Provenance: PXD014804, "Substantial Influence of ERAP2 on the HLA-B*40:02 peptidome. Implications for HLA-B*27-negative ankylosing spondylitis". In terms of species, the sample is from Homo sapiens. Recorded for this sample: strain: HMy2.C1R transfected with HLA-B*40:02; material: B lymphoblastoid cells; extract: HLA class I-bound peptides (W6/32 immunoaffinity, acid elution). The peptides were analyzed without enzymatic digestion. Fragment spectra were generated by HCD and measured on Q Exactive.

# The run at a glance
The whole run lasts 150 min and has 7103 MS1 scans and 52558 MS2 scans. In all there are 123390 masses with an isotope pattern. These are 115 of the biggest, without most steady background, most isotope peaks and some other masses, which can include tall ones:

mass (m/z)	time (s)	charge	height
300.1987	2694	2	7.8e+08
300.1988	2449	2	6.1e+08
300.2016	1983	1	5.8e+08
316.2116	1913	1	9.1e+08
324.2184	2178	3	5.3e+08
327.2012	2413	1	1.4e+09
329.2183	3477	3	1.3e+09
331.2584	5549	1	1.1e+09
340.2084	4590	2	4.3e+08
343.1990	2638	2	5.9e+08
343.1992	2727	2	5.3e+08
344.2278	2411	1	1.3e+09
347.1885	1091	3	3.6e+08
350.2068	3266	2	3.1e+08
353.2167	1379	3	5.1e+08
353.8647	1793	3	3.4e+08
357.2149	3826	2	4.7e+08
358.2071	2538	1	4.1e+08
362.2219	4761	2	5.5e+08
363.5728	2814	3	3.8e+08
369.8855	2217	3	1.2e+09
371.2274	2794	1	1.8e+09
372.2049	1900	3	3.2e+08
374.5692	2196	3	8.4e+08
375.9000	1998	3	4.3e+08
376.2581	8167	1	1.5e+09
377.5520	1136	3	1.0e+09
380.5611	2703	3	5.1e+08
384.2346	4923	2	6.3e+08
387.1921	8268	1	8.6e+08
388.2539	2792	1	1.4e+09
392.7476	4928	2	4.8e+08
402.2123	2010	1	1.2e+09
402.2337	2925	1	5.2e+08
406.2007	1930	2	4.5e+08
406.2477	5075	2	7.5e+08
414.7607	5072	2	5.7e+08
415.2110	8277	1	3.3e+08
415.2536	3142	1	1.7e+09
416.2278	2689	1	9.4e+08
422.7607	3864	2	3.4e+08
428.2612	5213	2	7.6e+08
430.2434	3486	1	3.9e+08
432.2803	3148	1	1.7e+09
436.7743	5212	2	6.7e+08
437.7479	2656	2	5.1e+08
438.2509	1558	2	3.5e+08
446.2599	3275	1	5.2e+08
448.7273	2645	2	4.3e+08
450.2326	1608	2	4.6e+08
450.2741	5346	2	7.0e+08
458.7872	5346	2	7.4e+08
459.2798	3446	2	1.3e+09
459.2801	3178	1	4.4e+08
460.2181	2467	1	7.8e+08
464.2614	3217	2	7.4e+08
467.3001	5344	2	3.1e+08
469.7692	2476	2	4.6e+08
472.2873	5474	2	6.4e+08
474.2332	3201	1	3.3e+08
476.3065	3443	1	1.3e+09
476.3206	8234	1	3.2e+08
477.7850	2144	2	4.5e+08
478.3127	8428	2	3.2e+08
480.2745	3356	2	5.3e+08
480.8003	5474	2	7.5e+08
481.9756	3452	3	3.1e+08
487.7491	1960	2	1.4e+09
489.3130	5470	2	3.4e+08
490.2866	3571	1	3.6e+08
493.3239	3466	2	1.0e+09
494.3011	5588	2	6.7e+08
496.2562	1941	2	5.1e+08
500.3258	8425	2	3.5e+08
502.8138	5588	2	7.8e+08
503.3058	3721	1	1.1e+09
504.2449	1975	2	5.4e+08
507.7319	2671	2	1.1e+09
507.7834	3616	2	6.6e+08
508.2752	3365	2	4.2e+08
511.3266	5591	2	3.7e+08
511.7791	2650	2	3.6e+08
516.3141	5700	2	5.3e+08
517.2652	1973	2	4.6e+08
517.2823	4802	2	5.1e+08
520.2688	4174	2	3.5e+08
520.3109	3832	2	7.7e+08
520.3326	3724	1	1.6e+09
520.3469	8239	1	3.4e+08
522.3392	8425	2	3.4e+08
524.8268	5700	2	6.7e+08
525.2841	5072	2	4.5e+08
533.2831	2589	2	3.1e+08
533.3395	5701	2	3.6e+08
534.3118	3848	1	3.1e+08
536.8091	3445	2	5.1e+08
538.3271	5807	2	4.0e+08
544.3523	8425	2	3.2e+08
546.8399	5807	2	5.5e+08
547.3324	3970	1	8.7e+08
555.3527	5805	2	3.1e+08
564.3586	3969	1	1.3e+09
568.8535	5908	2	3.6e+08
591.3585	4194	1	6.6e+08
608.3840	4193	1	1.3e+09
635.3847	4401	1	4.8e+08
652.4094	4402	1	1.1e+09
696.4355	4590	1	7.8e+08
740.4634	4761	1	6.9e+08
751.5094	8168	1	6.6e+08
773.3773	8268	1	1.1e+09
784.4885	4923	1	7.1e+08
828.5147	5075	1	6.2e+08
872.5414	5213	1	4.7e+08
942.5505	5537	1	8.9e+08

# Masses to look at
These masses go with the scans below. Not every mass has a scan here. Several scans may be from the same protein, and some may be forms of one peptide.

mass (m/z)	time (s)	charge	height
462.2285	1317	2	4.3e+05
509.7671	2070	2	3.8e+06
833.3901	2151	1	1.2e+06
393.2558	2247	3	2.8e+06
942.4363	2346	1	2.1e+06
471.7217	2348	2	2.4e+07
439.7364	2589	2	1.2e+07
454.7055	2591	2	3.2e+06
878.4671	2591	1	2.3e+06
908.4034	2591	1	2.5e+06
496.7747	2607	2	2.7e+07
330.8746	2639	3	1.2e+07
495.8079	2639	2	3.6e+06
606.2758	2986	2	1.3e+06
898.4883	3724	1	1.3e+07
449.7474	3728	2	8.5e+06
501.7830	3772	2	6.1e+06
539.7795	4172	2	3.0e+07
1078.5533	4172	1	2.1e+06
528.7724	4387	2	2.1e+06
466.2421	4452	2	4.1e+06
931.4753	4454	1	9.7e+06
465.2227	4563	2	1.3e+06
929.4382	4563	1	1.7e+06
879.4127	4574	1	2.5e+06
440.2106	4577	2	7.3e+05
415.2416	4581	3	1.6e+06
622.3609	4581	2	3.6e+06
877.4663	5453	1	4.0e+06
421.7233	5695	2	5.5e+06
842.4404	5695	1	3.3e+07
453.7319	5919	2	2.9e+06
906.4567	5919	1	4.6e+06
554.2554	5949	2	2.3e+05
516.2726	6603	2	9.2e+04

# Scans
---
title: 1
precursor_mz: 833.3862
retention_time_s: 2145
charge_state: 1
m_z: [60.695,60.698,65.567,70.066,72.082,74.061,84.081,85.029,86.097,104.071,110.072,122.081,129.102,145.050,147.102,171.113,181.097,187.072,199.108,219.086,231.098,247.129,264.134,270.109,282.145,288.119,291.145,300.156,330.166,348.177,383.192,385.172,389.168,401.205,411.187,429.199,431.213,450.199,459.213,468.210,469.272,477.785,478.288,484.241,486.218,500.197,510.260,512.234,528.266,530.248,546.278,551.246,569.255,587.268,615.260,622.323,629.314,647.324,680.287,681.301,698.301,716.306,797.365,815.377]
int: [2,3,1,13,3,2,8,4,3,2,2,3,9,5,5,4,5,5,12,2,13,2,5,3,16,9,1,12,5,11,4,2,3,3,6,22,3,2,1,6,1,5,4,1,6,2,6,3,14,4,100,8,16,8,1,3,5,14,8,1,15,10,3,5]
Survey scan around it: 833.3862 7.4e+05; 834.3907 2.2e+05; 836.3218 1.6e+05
Ions assigned:
247.129	y2
348.177	y3
546.278	y5
647.324	y6
187.072	b2
288.119	b3
385.172	b4
486.218	b5
587.268	b6
716.306	b7
330.166	y3-H2O
431.213	y4-H2O
528.266	y5-H2O
629.314	y6-H2O
468.210	b5-H2O
569.255	b6-H2O
698.301	b7-H2O
815.377	p-H2O
171.113	internal TP-CO
181.097	internal TP-H2O
199.108	internal TP
231.098	internal ET
282.145	internal TPT-H2O
300.156	internal TPT
401.205	internal TPTT
429.199	internal ETPT
70.066	immonium P
72.082	immonium V
74.061	immonium T
Candidates, best first:
1. GETPTTEV: 99%
From: Cell division cycle protein 23 homolog (CDC23, Q9UJX2)

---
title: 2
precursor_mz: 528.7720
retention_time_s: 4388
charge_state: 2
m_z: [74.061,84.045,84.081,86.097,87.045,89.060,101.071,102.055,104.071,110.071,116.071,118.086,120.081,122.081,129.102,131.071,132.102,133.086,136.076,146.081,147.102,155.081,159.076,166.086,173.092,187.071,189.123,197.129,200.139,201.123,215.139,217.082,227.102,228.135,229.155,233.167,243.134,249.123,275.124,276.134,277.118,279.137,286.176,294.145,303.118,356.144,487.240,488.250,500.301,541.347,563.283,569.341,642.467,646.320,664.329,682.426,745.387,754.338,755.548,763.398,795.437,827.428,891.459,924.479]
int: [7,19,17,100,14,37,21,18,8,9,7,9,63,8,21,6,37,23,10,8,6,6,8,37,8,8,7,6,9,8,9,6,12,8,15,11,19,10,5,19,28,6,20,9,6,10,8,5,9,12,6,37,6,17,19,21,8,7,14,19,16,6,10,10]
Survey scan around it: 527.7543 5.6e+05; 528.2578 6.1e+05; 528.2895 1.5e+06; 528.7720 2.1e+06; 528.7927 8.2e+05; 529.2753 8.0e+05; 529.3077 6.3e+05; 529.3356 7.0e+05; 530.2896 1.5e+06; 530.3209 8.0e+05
Ions assigned:
166.086	y1
294.145	y2
563.283	b5
664.329	b6
763.398	b7
891.459	b8
276.134	y2-H2O
277.118	y2-NH3
646.320	b6-H2O
745.387	b7-H2O
74.061	immonium T
84.045	immonium E-H2O
84.081	immonium K-NH3
101.071	immonium Q
102.055	immonium E
120.081	immonium F
Candidates, best first:
1. KEGTFTVQF: 99%
From: PHD finger protein 20-like protein 1 (PHF20L1, A8MW92)
Likely also present: RELGLPEEL, charge 2, m/z 528.29; its peaks: y1 132.102, y4 487.240, b5 569.341, b7 795.437, b8 924.479

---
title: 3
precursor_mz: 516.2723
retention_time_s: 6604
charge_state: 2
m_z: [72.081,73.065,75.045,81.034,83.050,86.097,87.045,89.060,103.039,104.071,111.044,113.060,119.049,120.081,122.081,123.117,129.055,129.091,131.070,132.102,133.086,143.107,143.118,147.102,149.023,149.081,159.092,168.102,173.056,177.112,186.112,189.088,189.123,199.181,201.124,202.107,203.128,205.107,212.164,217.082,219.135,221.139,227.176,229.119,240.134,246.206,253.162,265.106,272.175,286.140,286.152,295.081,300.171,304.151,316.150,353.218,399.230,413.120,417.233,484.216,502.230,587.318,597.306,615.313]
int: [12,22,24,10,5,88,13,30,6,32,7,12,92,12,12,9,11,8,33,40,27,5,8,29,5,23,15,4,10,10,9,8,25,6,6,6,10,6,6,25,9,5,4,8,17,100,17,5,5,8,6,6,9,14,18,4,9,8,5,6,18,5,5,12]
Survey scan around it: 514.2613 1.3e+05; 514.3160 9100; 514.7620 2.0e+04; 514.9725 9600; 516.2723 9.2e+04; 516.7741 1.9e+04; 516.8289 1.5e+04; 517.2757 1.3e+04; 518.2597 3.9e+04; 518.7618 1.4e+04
Ions assigned:
132.102	y1
189.123	y2
304.151	y3
417.233	y4
217.082	b2
316.150	b3
502.230	b4
615.313	b5
286.140	y3-H2O
484.216	b4-H2O
597.306	b5-H2O
189.088	a2
587.318	a5
72.081	immonium V
86.097	immonium L/I
159.092	immonium W
Candidates, best first:
1. SEVWLIDGL: 99%
From: Prolyl endopeptidase-like (PREPL, Q4J6C6)

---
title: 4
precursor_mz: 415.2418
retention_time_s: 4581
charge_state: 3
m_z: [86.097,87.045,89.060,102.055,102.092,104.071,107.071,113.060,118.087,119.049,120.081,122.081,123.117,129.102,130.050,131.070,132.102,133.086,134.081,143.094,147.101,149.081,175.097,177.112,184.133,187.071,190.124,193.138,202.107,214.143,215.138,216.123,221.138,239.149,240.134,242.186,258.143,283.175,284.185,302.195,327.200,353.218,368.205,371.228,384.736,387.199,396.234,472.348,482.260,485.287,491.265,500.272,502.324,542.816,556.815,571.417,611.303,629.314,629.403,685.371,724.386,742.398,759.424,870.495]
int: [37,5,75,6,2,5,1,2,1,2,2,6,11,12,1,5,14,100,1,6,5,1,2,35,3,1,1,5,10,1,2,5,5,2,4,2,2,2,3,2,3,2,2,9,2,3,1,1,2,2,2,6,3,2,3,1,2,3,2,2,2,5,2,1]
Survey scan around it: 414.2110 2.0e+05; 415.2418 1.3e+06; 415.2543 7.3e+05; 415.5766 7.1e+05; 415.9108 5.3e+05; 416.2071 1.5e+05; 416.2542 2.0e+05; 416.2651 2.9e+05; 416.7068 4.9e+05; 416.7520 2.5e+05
Ions assigned:
132.102	y1
502.324	y4
258.143	b2
371.228	b3
500.272	b4
629.314	b5
742.398	b6
870.495	b7
556.815	b9++
240.134	b2-H2O
353.218	b3-H2O
177.112	b3-H2O++
482.260	b4-H2O
611.303	b5-H2O
724.386	b6-H2O
491.265	b8-H2O++
86.097	immonium L/I
102.055	immonium E
Candidates, best first:
1. KEIEELKELL: 99%
From: Nuclear autoantigenic sperm protein (NASP, P49321)

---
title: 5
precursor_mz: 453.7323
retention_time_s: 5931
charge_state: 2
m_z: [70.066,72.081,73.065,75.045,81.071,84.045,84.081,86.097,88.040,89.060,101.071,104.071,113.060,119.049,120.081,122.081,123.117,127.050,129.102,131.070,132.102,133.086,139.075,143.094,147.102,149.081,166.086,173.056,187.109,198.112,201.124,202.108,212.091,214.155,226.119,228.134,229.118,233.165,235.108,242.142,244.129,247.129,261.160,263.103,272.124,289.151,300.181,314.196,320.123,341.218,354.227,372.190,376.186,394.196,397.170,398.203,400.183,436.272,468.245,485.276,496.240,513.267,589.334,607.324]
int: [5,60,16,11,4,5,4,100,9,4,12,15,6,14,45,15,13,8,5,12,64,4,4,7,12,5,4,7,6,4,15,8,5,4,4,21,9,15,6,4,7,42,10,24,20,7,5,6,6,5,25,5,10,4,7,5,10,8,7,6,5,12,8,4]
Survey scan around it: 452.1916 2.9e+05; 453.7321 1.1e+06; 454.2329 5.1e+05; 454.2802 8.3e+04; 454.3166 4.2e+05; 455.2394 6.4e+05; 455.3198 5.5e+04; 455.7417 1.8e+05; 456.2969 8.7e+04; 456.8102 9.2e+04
Ions assigned:
132.102	y1
247.129	y2
394.196	y3
173.056	b2
272.124	b3
400.183	b4
513.267	b5
229.118	y2-H2O
376.186	y3-H2O
496.240	b5-NH3
244.129	a3
372.190	a4
228.134	internal VQ
233.165	internal LF-CO
235.108	internal FD-CO
261.160	internal LF
263.103	internal FD
341.218	internal VQL
72.081	immonium V
84.045	immonium Q-NH3
86.097	immonium L/I
88.040	immonium D
101.071	immonium Q
120.081	immonium F
Candidates, best first:
1. GDVQLFDL: 95%
From: Cytoplasmic dynein 2 intermediate chain 2 (DYNC2I2, Q96EX3)

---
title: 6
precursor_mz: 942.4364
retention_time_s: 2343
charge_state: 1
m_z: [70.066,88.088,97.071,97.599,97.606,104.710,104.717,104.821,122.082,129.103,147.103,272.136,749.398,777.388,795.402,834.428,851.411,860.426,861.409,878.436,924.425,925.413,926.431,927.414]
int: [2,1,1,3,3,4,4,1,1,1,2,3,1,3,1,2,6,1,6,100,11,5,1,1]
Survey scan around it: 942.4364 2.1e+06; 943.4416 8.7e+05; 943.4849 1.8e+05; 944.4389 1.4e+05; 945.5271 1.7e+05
Ions assigned:
272.136	b2
777.388	b7
749.398	a7
878.436	p-CH4SO
924.425	p-H2O
925.413	p-NH3
Candidates, best first:
1. RDFTVSAM(+15.99): 90%
From: Eukaryotic initiation factor 4A-I (EIF4A1, P60842)

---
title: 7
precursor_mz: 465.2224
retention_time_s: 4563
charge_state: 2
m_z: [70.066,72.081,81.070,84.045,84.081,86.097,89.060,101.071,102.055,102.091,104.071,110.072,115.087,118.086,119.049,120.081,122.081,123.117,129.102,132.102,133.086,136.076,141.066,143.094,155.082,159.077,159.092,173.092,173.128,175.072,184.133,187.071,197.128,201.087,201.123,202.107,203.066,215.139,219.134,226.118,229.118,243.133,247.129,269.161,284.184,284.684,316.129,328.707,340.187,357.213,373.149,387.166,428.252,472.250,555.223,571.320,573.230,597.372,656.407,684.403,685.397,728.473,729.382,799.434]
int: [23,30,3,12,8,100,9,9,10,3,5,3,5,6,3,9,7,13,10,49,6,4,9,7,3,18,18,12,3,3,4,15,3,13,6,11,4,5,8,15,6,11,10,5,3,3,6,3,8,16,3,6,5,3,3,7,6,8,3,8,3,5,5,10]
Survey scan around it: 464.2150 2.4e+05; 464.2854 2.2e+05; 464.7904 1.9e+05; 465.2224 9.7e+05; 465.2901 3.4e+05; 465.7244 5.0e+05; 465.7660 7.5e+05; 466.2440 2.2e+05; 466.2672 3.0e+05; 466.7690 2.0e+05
Ions assigned:
132.102	y1
357.213	y3
428.252	y4
187.071	b2
373.149	b3
573.230	b5
243.133	y2-NH3
340.187	y3-NH3
555.223	b5-H2O
159.077	a2
173.092	internal EA-CO
201.087	internal EA
226.118	internal PQ
316.129	internal EW
387.166	internal WEA
70.066	immonium P
84.045	immonium E-H2O
86.097	immonium L/I
101.071	immonium Q
102.055	immonium E
159.092	immonium W
Candidates, best first:
1. GEWEAPQI: 95%
From: Calmegin (CLGN, O14967) (or a close relative)

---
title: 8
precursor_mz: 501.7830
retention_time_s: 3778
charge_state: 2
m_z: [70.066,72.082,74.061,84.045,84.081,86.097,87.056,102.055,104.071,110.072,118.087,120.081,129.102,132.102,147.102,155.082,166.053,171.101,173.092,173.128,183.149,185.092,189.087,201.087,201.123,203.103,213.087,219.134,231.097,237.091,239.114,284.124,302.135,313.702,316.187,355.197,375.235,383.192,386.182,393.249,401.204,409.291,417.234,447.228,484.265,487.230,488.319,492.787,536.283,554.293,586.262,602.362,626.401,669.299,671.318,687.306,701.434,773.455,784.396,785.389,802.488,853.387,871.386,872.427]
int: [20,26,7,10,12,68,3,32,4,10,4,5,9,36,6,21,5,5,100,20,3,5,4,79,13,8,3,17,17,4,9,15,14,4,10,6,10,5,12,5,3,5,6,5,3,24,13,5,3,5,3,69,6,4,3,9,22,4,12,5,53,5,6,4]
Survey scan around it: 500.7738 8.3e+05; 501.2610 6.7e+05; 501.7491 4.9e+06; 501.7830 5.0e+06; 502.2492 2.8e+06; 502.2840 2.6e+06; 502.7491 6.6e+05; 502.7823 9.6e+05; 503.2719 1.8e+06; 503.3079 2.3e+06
Ions assigned:
132.102	y1
219.134	y2
375.235	y3
488.319	y4
602.362	y5
701.434	y6
201.087	b2
302.135	b3
401.204	b4
201.123	y2-H2O
284.124	b3-H2O
383.192	b4-H2O
173.092	a2
203.103	internal ET-CO
213.087	internal ET-H2O
231.097	internal ET
72.082	immonium V
74.061	immonium T
84.045	immonium E-H2O
86.097	immonium L/I
87.056	immonium N
102.055	immonium E
Candidates, best first:
1. AETVNLRSL: 99%
From: Beta/gamma crystallin domain-containing protein 1 (CRYBG1, Q9Y4K1)
Likely also present: AETFHTPSL, charge 2, m/z 501.75; its peaks: y3 316.187, y4 417.234, y5 554.293, b5 586.262, b6 687.306

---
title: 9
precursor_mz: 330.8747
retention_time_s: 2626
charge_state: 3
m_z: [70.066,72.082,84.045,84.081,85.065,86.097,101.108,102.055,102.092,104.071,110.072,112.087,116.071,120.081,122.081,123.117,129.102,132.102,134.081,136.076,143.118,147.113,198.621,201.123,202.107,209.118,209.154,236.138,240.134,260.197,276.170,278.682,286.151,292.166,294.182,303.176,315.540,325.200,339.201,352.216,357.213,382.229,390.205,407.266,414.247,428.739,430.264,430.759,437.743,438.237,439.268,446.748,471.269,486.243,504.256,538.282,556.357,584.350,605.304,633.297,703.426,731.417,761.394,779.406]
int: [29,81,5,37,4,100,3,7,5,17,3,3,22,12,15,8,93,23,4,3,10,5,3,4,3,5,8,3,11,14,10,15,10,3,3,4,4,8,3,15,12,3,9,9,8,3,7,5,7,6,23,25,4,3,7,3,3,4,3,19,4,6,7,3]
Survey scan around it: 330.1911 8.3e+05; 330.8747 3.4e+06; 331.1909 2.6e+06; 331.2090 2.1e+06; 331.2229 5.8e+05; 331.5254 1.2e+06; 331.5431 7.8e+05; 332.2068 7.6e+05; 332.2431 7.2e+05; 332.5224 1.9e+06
Ions assigned:
132.102	y1
260.197	y2
407.266	y3
286.151	b2
414.247	b3
471.269	b4
236.138	b4++
584.350	b5
731.417	b6
430.264	b7++
198.621	b3-H2O++
357.213	b6-H2O++
556.357	a5
703.426	a6
325.200	p-NH3+++
84.045	immonium E-H2O
84.081	immonium K-NH3
86.097	immonium L/I
101.108	immonium K
102.055	immonium E
112.087	immonium R-NH3
120.081	immonium F
Candidates, best first:
1. REKGIFKL: 99%
From: ETS-related transcription factor Elf-2 (ELF2, Q15723) (or a close relative)

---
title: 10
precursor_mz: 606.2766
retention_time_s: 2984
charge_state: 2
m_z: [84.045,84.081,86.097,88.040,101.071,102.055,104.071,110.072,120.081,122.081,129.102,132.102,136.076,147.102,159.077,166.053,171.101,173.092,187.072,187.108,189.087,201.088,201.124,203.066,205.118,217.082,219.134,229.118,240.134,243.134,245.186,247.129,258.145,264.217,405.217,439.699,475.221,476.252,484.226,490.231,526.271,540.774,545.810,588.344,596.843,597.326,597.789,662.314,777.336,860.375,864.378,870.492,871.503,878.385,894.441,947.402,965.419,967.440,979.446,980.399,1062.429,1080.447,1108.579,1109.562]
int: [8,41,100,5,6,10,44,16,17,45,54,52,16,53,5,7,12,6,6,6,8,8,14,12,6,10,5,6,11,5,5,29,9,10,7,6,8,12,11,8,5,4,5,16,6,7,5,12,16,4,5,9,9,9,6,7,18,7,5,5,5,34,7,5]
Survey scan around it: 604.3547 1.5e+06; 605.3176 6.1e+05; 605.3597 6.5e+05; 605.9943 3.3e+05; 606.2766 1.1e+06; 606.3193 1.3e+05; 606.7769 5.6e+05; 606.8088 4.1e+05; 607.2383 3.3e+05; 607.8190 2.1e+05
Ions assigned:
132.102	y1
247.129	y2
258.145	b2
405.217	b3
476.252	b4
662.314	b6
777.336	b7
878.385	b8
439.699	b8++
965.419	b9
1080.447	b10
229.118	y2-H2O
240.134	b2-H2O
860.375	b8-H2O
947.402	b9-H2O
1062.429	b10-H2O
84.045	immonium E-H2O
84.081	immonium K-NH3
86.097	immonium L/I
88.040	immonium D
102.055	immonium E
120.081	immonium F
Candidates, best first:
1. KEFAGEDTSDL: 99%
From: Exportin-1 (XPO1, O14980)

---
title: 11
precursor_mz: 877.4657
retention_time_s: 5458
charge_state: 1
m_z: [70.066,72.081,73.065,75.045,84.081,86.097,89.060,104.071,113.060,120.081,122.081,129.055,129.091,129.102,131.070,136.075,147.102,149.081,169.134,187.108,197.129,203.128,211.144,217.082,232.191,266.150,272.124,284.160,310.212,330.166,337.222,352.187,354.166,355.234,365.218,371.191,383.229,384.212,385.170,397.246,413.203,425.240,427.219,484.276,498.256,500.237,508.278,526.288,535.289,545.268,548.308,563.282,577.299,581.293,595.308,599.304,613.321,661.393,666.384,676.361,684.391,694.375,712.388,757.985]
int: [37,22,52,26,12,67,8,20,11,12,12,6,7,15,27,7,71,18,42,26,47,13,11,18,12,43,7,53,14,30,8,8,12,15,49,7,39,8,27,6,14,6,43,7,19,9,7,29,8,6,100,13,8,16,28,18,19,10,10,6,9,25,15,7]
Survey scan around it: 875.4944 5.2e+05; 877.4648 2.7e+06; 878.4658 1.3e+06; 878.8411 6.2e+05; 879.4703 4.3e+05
Ions assigned:
352.187	y3
548.308	y5
661.393	y6
217.082	b2
330.166	b3
427.219	b4
526.288	b5
613.321	b6
712.388	b7
508.278	b5-H2O
595.308	b6-H2O
694.375	b7-H2O
684.391	a7
266.150	internal PVS-H2O
284.160	internal PVS
310.212	internal LPV
383.229	internal PVSV
397.246	internal LPVS
425.240	internal DLPV
70.066	immonium P
72.081	immonium V
86.097	immonium L/I
120.081	immonium F
Candidates, best first:
1. TDLPVSVF: 99%
From: COP9 signalosome complex subunit 6 (COPS6, Q7L5N1)

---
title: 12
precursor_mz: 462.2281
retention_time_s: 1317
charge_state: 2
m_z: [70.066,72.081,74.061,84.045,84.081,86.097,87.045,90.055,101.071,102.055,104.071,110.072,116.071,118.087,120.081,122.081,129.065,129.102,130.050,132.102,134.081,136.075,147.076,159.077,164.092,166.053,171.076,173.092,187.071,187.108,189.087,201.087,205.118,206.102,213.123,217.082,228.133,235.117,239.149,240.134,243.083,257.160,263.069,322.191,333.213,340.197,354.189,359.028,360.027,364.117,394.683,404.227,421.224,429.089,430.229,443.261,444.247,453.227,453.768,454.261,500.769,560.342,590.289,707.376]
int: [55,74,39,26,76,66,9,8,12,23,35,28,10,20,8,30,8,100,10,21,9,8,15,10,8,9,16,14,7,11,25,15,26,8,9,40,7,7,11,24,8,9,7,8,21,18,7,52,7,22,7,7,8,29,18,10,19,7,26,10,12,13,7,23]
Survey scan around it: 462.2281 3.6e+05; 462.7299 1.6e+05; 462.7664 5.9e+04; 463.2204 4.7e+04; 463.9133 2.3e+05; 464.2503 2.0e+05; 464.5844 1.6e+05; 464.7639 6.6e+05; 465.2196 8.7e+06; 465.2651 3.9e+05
Ions assigned:
118.087	y1
205.118	y2
333.213	y3
560.342	y5
707.376	y6
354.189	y6++
217.082	b2
364.117	b3
187.108	y2-H2O
443.261	y4-H2O
444.247	y4-NH3
322.191	y6-CH4SO++
394.683	b7-H2O++
74.061	a1
189.087	a2
430.229	p-CH4SO++
453.227	p-H2O++
72.081	immonium V
84.045	immonium Q-NH3
84.081	immonium K-NH3
101.071	immonium Q
Candidates, best first:
1. TDM(+15.99)VQKSV: 99%
From: Clathrin interactor 1 (CLINT1, Q14677)

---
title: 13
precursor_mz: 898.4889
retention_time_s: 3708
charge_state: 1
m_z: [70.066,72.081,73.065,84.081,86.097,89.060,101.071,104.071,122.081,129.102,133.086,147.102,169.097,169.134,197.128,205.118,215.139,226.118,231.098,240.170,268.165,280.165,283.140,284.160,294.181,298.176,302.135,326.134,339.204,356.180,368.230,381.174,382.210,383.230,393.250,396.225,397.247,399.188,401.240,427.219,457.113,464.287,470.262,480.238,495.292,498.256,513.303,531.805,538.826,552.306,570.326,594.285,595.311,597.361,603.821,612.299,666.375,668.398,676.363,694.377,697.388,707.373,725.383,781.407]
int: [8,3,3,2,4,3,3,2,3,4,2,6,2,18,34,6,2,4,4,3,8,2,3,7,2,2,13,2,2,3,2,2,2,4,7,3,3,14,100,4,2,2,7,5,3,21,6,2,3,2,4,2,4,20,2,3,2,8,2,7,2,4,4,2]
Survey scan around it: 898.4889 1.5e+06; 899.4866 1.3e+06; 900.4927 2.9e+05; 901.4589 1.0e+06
Ions assigned:
205.118	y2
401.240	y4
597.361	y6
668.398	y7
231.098	b2
302.135	b3
399.188	b4
498.256	b5
595.311	b6
694.377	b7
781.407	b8
383.230	y4-H2O
381.174	b4-H2O
676.363	b7-H2O
470.262	a5
169.097	internal AP
169.134	internal PV-CO
197.128	internal PV
268.165	internal APV
284.160	internal PVS
294.181	internal PVP
393.250	internal PVPV
70.066	immonium P
72.081	immonium V
Candidates, best first:
1. TEAPVPVSV: 99%
From: Cytoplasmic dynein 2 intermediate chain 2 (DYNC2I2, Q96EX3)

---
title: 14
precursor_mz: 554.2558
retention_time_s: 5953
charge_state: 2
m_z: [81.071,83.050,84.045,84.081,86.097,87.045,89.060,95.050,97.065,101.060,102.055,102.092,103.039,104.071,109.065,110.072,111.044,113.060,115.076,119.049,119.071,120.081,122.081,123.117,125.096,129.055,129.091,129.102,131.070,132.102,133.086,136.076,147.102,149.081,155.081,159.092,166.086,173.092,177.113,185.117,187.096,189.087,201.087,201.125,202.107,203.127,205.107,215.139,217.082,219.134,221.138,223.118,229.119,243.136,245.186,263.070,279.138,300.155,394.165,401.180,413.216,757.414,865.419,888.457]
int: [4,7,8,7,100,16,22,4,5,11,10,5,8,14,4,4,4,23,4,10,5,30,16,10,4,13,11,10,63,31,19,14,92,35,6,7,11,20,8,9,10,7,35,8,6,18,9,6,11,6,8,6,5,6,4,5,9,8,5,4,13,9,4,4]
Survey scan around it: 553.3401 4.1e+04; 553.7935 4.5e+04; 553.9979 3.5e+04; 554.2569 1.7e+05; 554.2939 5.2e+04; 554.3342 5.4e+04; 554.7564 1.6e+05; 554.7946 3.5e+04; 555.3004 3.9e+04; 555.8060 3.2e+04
Ions assigned:
132.102	y1
279.138	y2
394.165	y3
201.087	b2
300.155	b3
215.139	y2-CH4SO
173.092	a2
401.180	internal VWD
84.045	immonium E-H2O
86.097	immonium L/I
102.055	immonium E
159.092	immonium W
Candidates, best first:
1. AEVWDLDM(+15.99)L: 99%
From: Enhancer of mRNA-decapping protein 4 (EDC4, Q6P2E9)

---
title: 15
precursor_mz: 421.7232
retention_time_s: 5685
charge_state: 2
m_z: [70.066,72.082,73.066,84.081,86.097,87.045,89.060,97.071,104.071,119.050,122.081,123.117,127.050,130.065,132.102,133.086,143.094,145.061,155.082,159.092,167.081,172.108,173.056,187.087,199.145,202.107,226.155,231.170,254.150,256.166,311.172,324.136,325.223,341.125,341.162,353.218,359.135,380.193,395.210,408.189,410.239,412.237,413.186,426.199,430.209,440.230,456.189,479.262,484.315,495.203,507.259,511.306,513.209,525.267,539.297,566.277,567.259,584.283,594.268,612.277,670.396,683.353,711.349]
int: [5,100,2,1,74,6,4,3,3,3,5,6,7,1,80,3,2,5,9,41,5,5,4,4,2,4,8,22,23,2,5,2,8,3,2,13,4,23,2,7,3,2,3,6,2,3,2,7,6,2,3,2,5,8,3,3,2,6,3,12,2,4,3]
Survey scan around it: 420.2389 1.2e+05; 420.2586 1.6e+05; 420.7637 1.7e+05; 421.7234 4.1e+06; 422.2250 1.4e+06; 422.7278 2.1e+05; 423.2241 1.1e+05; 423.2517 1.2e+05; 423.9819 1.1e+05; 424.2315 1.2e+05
Ions assigned:
132.102	y1
231.170	y2
484.315	y5
670.396	y6
173.056	b2
359.135	b3
456.189	b4
513.209	b5
612.277	b6
711.349	b7
341.125	b3-H2O
495.203	b5-H2O
594.268	b6-H2O
145.061	a2
584.283	a6
683.353	a7
155.082	internal PG
199.145	internal VV
254.150	internal PGV
256.166	internal GVV
341.162	internal WPG
353.218	internal PGVV
440.230	internal WPGV
70.066	immonium P
72.082	immonium V
86.097	immonium L/I
159.092	immonium W
Candidates, best first:
1. GDWPGVVL: 99%
From: Prolyl 3-hydroxylase 1 (P3H1, Q32P28)

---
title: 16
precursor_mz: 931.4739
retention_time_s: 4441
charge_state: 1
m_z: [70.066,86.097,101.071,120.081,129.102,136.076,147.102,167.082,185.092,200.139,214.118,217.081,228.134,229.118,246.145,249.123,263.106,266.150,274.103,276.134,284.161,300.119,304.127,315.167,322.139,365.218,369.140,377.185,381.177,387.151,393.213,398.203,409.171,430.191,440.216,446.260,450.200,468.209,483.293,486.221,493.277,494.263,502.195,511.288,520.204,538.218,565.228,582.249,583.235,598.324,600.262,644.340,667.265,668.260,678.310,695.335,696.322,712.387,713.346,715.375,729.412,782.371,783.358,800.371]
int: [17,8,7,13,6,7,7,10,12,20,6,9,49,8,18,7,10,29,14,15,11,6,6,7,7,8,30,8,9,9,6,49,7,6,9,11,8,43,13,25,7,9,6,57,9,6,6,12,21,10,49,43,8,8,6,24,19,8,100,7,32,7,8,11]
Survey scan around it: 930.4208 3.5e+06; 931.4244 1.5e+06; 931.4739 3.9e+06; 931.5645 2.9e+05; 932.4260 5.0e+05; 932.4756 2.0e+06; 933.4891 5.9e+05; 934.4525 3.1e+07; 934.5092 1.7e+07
Ions assigned:
446.260	y4
729.412	y7
300.119	b3
387.151	b4
486.221	b5
600.262	b6
713.346	b7
800.371	b8
712.387	y7-NH3
369.140	b4-H2O
468.209	b5-H2O
582.249	b6-H2O
583.235	b6-NH3
695.335	b7-H2O
696.322	b7-NH3
782.371	b8-H2O
783.358	b8-NH3
167.082	internal PS-H2O
185.092	internal PS
200.139	internal NI-CO
214.118	internal VN
228.134	internal NI
266.150	internal PSV-H2O
284.161	internal PSV
315.167	internal NIS
398.203	internal PSVN
511.288	internal PSVNI
70.066	immonium P
86.097	immonium L/I
Candidates, best first:
1. SDPSVNISL: 99%
From: Clathrin interactor 1 (CLINT1, Q14677)

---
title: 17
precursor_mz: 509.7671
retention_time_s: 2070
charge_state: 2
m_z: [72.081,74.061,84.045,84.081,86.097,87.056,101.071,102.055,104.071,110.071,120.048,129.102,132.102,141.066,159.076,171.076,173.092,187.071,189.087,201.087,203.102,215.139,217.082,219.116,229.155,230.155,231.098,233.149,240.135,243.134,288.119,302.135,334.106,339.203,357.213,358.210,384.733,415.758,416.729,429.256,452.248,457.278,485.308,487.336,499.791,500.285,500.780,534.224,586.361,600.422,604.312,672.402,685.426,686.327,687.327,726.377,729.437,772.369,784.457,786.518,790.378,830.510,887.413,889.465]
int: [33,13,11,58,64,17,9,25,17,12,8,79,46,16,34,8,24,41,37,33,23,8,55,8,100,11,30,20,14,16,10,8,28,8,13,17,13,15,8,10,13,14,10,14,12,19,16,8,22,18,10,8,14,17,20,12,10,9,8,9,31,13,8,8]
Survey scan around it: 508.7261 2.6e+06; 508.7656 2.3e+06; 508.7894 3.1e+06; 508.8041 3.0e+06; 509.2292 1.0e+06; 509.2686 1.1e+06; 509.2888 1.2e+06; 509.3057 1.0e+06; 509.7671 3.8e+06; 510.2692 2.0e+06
Ions assigned:
132.102	y1
229.155	y2
357.213	y3
485.308	y4
586.361	y5
685.426	y6
416.729	y7++
187.071	b2
334.106	b3
534.224	b5
790.378	b7
339.203	y3-H2O
384.733	y7-CH4SO++
726.377	b7-CH4SO
772.369	b7-H2O
159.076	a2
358.210	internal TKQ
457.278	internal VTKQ
72.081	immonium V
74.061	immonium T
84.045	immonium E-H2O
84.081	immonium K-NH3
86.097	immonium L/I
101.071	immonium Q
102.055	immonium E
Candidates, best first:
1. GEM(+15.99)VTKQPL: 99%
From: Exportin-1 (XPO1, O14980)

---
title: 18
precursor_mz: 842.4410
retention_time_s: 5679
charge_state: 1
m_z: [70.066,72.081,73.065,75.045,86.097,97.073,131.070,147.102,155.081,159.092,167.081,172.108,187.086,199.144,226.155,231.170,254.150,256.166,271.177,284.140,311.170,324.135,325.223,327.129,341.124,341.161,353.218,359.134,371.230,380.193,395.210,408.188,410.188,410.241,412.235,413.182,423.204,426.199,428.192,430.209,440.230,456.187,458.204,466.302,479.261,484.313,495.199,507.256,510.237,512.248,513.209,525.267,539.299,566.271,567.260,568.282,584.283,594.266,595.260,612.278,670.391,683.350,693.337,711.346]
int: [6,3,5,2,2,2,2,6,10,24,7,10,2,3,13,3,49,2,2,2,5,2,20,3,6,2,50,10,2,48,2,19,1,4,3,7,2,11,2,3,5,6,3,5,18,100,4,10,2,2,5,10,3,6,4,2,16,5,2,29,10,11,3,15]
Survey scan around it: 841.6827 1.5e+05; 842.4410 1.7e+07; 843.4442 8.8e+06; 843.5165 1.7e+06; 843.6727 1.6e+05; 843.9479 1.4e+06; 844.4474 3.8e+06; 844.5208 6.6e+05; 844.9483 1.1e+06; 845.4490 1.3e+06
Same neutral mass as scan 15, in a different charge state and at about the same time. Shared peaks include scan 15's b3, b4, b5, b6, b7, y2, y5 and y6.
Ions assigned:
231.170	y2
484.313	y5
670.391	y6
359.134	b3
456.187	b4
513.209	b5
612.278	b6
711.346	b7
495.199	b5-H2O
594.266	b6-H2O
693.337	b7-H2O
428.192	a4
584.283	a6
683.350	a7
254.150	internal PGV
256.166	internal GVV
341.161	internal WPG
353.218	internal PGVV
440.230	internal WPGV
70.066	immonium P
72.081	immonium V
86.097	immonium L/I
159.092	immonium W
Candidates, best first:
1. GDWPGVVL: 99%
From: Prolyl 3-hydroxylase 1 (P3H1, Q32P28)

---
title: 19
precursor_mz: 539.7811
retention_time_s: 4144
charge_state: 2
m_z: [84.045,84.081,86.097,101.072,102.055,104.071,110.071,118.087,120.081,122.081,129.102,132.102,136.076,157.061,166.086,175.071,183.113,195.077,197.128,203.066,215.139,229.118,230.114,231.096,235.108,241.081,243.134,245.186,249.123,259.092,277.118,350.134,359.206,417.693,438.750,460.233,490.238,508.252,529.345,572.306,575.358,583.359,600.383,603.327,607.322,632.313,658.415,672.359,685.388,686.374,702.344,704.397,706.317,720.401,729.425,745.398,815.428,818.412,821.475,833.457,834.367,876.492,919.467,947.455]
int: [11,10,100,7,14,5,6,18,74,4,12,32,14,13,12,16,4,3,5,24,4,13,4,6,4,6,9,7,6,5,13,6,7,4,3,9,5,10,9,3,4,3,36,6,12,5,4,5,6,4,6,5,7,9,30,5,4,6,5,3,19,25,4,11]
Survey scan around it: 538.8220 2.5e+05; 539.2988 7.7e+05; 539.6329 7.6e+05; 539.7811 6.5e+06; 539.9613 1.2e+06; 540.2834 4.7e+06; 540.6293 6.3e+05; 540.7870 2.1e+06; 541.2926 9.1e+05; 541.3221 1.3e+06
Ions assigned:
132.102	y1
245.186	y2
529.345	y4
600.383	y5
729.425	y6
876.492	y7
438.750	y7++
203.066	b2
350.134	b3
706.317	b6
834.367	b7
417.693	b7++
947.455	b8
583.359	y5-NH3
175.071	a2
919.467	a8
249.123	internal FE-CO
277.118	internal FE
84.045	immonium E-H2O
86.097	immonium L/I
101.072	immonium Q
102.055	immonium E
120.081	immonium F
Candidates, best first:
1. SDFEARQLL: 99%
From: RING finger protein 44 (RNF44, Q7L0R7)

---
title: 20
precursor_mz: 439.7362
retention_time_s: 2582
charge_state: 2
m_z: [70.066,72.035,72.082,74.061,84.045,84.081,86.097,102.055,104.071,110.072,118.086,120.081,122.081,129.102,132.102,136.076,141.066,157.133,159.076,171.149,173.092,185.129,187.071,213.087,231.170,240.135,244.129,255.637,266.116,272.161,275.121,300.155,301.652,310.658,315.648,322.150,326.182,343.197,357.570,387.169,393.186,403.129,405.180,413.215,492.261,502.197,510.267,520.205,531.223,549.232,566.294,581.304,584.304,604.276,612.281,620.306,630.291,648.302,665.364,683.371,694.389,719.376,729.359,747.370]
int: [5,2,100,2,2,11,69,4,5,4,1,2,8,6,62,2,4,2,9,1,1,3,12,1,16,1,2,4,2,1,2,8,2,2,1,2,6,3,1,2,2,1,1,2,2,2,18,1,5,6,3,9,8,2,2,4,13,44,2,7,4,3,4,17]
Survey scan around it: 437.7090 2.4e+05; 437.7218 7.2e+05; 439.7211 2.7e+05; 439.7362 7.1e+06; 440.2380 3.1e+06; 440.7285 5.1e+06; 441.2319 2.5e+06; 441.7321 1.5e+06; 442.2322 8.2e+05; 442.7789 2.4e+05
Ions assigned:
132.102	y1
231.170	y2
244.129	b2
549.232	b5
275.121	b5++
648.302	b6
747.370	b7
531.223	b5-H2O
266.116	b5-H2O++
584.304	b6-CH4SO
630.291	b6-H2O
315.648	b6-H2O++
683.371	b7-CH4SO
729.359	b7-H2O
620.306	a6
719.376	a7
141.066	internal GT-H2O
159.076	internal GT
405.180	internal M(+15.99)GTV
72.082	immonium V
74.061	immonium T
84.081	immonium K-NH3
86.097	immonium L/I
Candidates, best first:
1. KDM(+15.99)GTVVL: 95%
From: Eukaryotic peptide chain release factor GTP-binding subunit ERF3A (GSPT1, P15170) (or a close relative)
Likely also present: GELAPSHGL, charge 2, m/z 440.73; its peaks: b2 187.071, b3 300.155, y3 326.182, y4 413.215, y5 510.267, y6 581.304, y7 694.389

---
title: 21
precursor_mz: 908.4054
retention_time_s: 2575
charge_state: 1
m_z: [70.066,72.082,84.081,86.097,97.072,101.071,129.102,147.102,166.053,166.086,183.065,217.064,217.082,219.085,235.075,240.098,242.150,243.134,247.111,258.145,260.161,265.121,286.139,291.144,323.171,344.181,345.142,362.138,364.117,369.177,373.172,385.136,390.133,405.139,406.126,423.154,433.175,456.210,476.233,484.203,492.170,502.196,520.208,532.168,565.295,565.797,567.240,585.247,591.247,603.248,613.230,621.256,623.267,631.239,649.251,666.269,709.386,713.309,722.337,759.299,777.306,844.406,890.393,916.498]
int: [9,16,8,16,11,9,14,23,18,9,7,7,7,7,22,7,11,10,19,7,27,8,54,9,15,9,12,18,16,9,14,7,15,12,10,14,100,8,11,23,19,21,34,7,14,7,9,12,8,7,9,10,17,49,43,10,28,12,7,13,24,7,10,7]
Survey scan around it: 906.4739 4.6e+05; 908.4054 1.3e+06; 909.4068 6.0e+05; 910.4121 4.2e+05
Ions assigned:
260.161	y2
476.233	y4
623.267	y5
722.337	y6
286.139	b3
433.175	b4
520.208	b5
649.251	b6
777.306	b7
242.150	y2-H2O
369.177	b4-CH4SO
456.210	b5-CH4SO
502.196	b5-H2O
585.247	b6-CH4SO
631.239	b6-H2O
713.309	b7-CH4SO
759.299	b7-H2O
258.145	a3
621.256	a6
844.406	p-CH4SO
890.393	p-H2O
217.064	internal M(+15.99)S-H2O
217.082	internal SE
235.075	internal M(+15.99)S
247.111	internal VM(+15.99)
345.142	internal SEQ
362.138	internal DVM(+15.99)
364.117	internal M(+15.99)SE
72.082	immonium V
86.097	immonium L/I
101.071	immonium Q
Candidates, best first:
1. ADVM(+15.99)SEQL: 99%
From: Serine/threonine-protein kinase RIO3 (RIOK3, O14730)

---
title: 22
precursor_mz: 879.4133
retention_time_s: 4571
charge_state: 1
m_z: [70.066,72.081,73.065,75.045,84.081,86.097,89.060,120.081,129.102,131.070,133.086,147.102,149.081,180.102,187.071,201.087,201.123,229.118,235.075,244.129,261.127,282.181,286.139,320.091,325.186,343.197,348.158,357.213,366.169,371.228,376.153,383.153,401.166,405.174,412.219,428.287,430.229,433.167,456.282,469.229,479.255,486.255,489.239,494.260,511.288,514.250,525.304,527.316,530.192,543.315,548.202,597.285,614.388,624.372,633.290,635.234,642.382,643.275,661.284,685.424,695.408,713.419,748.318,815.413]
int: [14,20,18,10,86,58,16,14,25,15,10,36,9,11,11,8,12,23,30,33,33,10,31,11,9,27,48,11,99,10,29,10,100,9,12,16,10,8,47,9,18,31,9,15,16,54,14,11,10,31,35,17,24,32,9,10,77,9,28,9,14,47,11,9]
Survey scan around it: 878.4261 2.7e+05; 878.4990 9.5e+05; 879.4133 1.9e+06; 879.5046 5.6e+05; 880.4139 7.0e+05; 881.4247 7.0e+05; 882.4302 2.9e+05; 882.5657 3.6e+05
Ions assigned:
366.169	y3
479.255	y4
286.139	b3
401.166	b4
514.250	b5
661.284	b6
748.318	b7
201.123	y2-H2O
348.158	y3-H2O
383.153	b4-H2O
597.285	b6-CH4SO
643.275	b6-H2O
486.255	a5
633.290	a6
815.413	p-CH4SO
376.153	internal DIM(+15.99)
489.239	internal IDIM(+15.99)
86.097	immonium L/I
Candidates, best first:
1. GDIDIM(+15.99)SL: 95%
From: Allograft inflammatory factor 1 (AIF1, P55008)

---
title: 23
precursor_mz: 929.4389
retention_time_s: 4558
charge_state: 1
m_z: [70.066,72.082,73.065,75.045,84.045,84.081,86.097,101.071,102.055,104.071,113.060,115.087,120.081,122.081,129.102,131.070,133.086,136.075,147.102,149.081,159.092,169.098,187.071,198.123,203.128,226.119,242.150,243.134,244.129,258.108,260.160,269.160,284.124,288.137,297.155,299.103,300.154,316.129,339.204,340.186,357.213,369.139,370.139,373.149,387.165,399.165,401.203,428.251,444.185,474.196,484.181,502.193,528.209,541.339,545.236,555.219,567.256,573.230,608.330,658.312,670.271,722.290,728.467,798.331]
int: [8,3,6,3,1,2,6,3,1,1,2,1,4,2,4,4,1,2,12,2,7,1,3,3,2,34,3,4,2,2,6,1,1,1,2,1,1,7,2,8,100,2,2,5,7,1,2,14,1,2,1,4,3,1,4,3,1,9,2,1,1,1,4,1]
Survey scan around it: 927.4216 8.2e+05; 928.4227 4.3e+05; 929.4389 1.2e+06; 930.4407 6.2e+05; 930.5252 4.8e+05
The same neutral mass as scan 7, in a different charge state and at about the same time. Recurring here: scan 7's b2, b3, b5, y3 and y4.
Ions assigned:
260.160	y2
357.213	y3
428.251	y4
187.071	b2
373.149	b3
502.193	b4
573.230	b5
242.150	y2-H2O
339.204	y3-H2O
484.181	b4-H2O
555.219	b5-H2O
474.196	a4
545.236	a5
169.098	internal AP
198.123	internal PQ-CO
226.119	internal PQ
297.155	internal APQ
316.129	internal EW
387.165	internal WEA
70.066	immonium P
84.045	immonium E-H2O
86.097	immonium L/I
101.071	immonium Q
102.055	immonium E
159.092	immonium W
Candidates, best first:
1. GEWEAPQI: 99%
From: Calmegin (CLGN, O14967) (or a close relative)

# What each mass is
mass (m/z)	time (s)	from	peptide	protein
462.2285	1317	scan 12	TDM(+15.99)VQKSV	CLINT1
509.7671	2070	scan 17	GEM(+15.99)VTKQPL	XPO1
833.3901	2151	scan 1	GETPTTEV	CDC23
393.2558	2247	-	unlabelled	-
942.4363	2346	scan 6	RDFTVSAM(+15.99)	EIF4A1
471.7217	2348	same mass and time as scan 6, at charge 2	RDFTVSAM(+15.99)	EIF4A1
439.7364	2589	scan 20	KDM(+15.99)GTVVL	GSPT1 (or a close relative)
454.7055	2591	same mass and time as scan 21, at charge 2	ADVM(+15.99)SEQL	RIOK3
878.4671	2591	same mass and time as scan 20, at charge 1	KDM(+15.99)GTVVL	GSPT1 (or a close relative)
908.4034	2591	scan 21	ADVM(+15.99)SEQL	RIOK3
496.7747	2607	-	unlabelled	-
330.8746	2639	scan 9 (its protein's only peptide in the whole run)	REKGIFKL	ELF2 (or a close relative) (rests on one peptide)
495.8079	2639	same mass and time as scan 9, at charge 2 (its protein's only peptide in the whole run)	REKGIFKL	ELF2 (or a close relative) (rests on one peptide)
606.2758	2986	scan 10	KEFAGEDTSDL	XPO1
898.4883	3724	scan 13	TEAPVPVSV	DYNC2I2
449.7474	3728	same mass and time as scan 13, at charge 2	TEAPVPVSV	DYNC2I2
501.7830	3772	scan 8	AETVNLRSL	CRYBG1
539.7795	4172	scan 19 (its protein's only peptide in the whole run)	SDFEARQLL	RNF44 (rests on one peptide)
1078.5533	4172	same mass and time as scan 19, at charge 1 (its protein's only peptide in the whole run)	SDFEARQLL	RNF44 (rests on one peptide)
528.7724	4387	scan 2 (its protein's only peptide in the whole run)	KEGTFTVQF	PHF20L1 (rests on one peptide)
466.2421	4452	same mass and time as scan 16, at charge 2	SDPSVNISL	CLINT1
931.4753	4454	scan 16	SDPSVNISL	CLINT1
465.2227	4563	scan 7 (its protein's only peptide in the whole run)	GEWEAPQI	CLGN (or a close relative) (rests on one peptide)
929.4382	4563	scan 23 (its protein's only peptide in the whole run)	GEWEAPQI	CLGN (or a close relative) (rests on one peptide)
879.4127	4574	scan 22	GDIDIM(+15.99)SL	AIF1
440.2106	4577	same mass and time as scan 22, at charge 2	GDIDIM(+15.99)SL	AIF1
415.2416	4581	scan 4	KEIEELKELL	NASP
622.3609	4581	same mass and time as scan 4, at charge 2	KEIEELKELL	NASP
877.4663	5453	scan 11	TDLPVSVF	COPS6
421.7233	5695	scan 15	GDWPGVVL	P3H1
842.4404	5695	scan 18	GDWPGVVL	P3H1
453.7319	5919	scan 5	GDVQLFDL	DYNC2I2
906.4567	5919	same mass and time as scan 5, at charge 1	GDVQLFDL	DYNC2I2
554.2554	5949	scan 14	AEVWDLDM(+15.99)L	EDC4
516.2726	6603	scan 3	SEVWLIDGL	PREPL

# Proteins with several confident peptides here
- Scans 5 and 13: 2 peptides of Cytoplasmic dynein 2 intermediate chain 2 (DYNC2I2, Q96EX3). These scans cover residues 89-97 and 458-465 of its 536 residues.
- Scans 10 and 17: 2 peptides of Exportin-1 (XPO1, O14980). These scans cover residues 736-744 and 1023-1033 of its 1071 residues.
- Scans 12 and 16: 2 peptides of Clathrin interactor 1 (CLINT1, Q14677). These scans cover residues 462-469 and 478-486 of its 625 residues.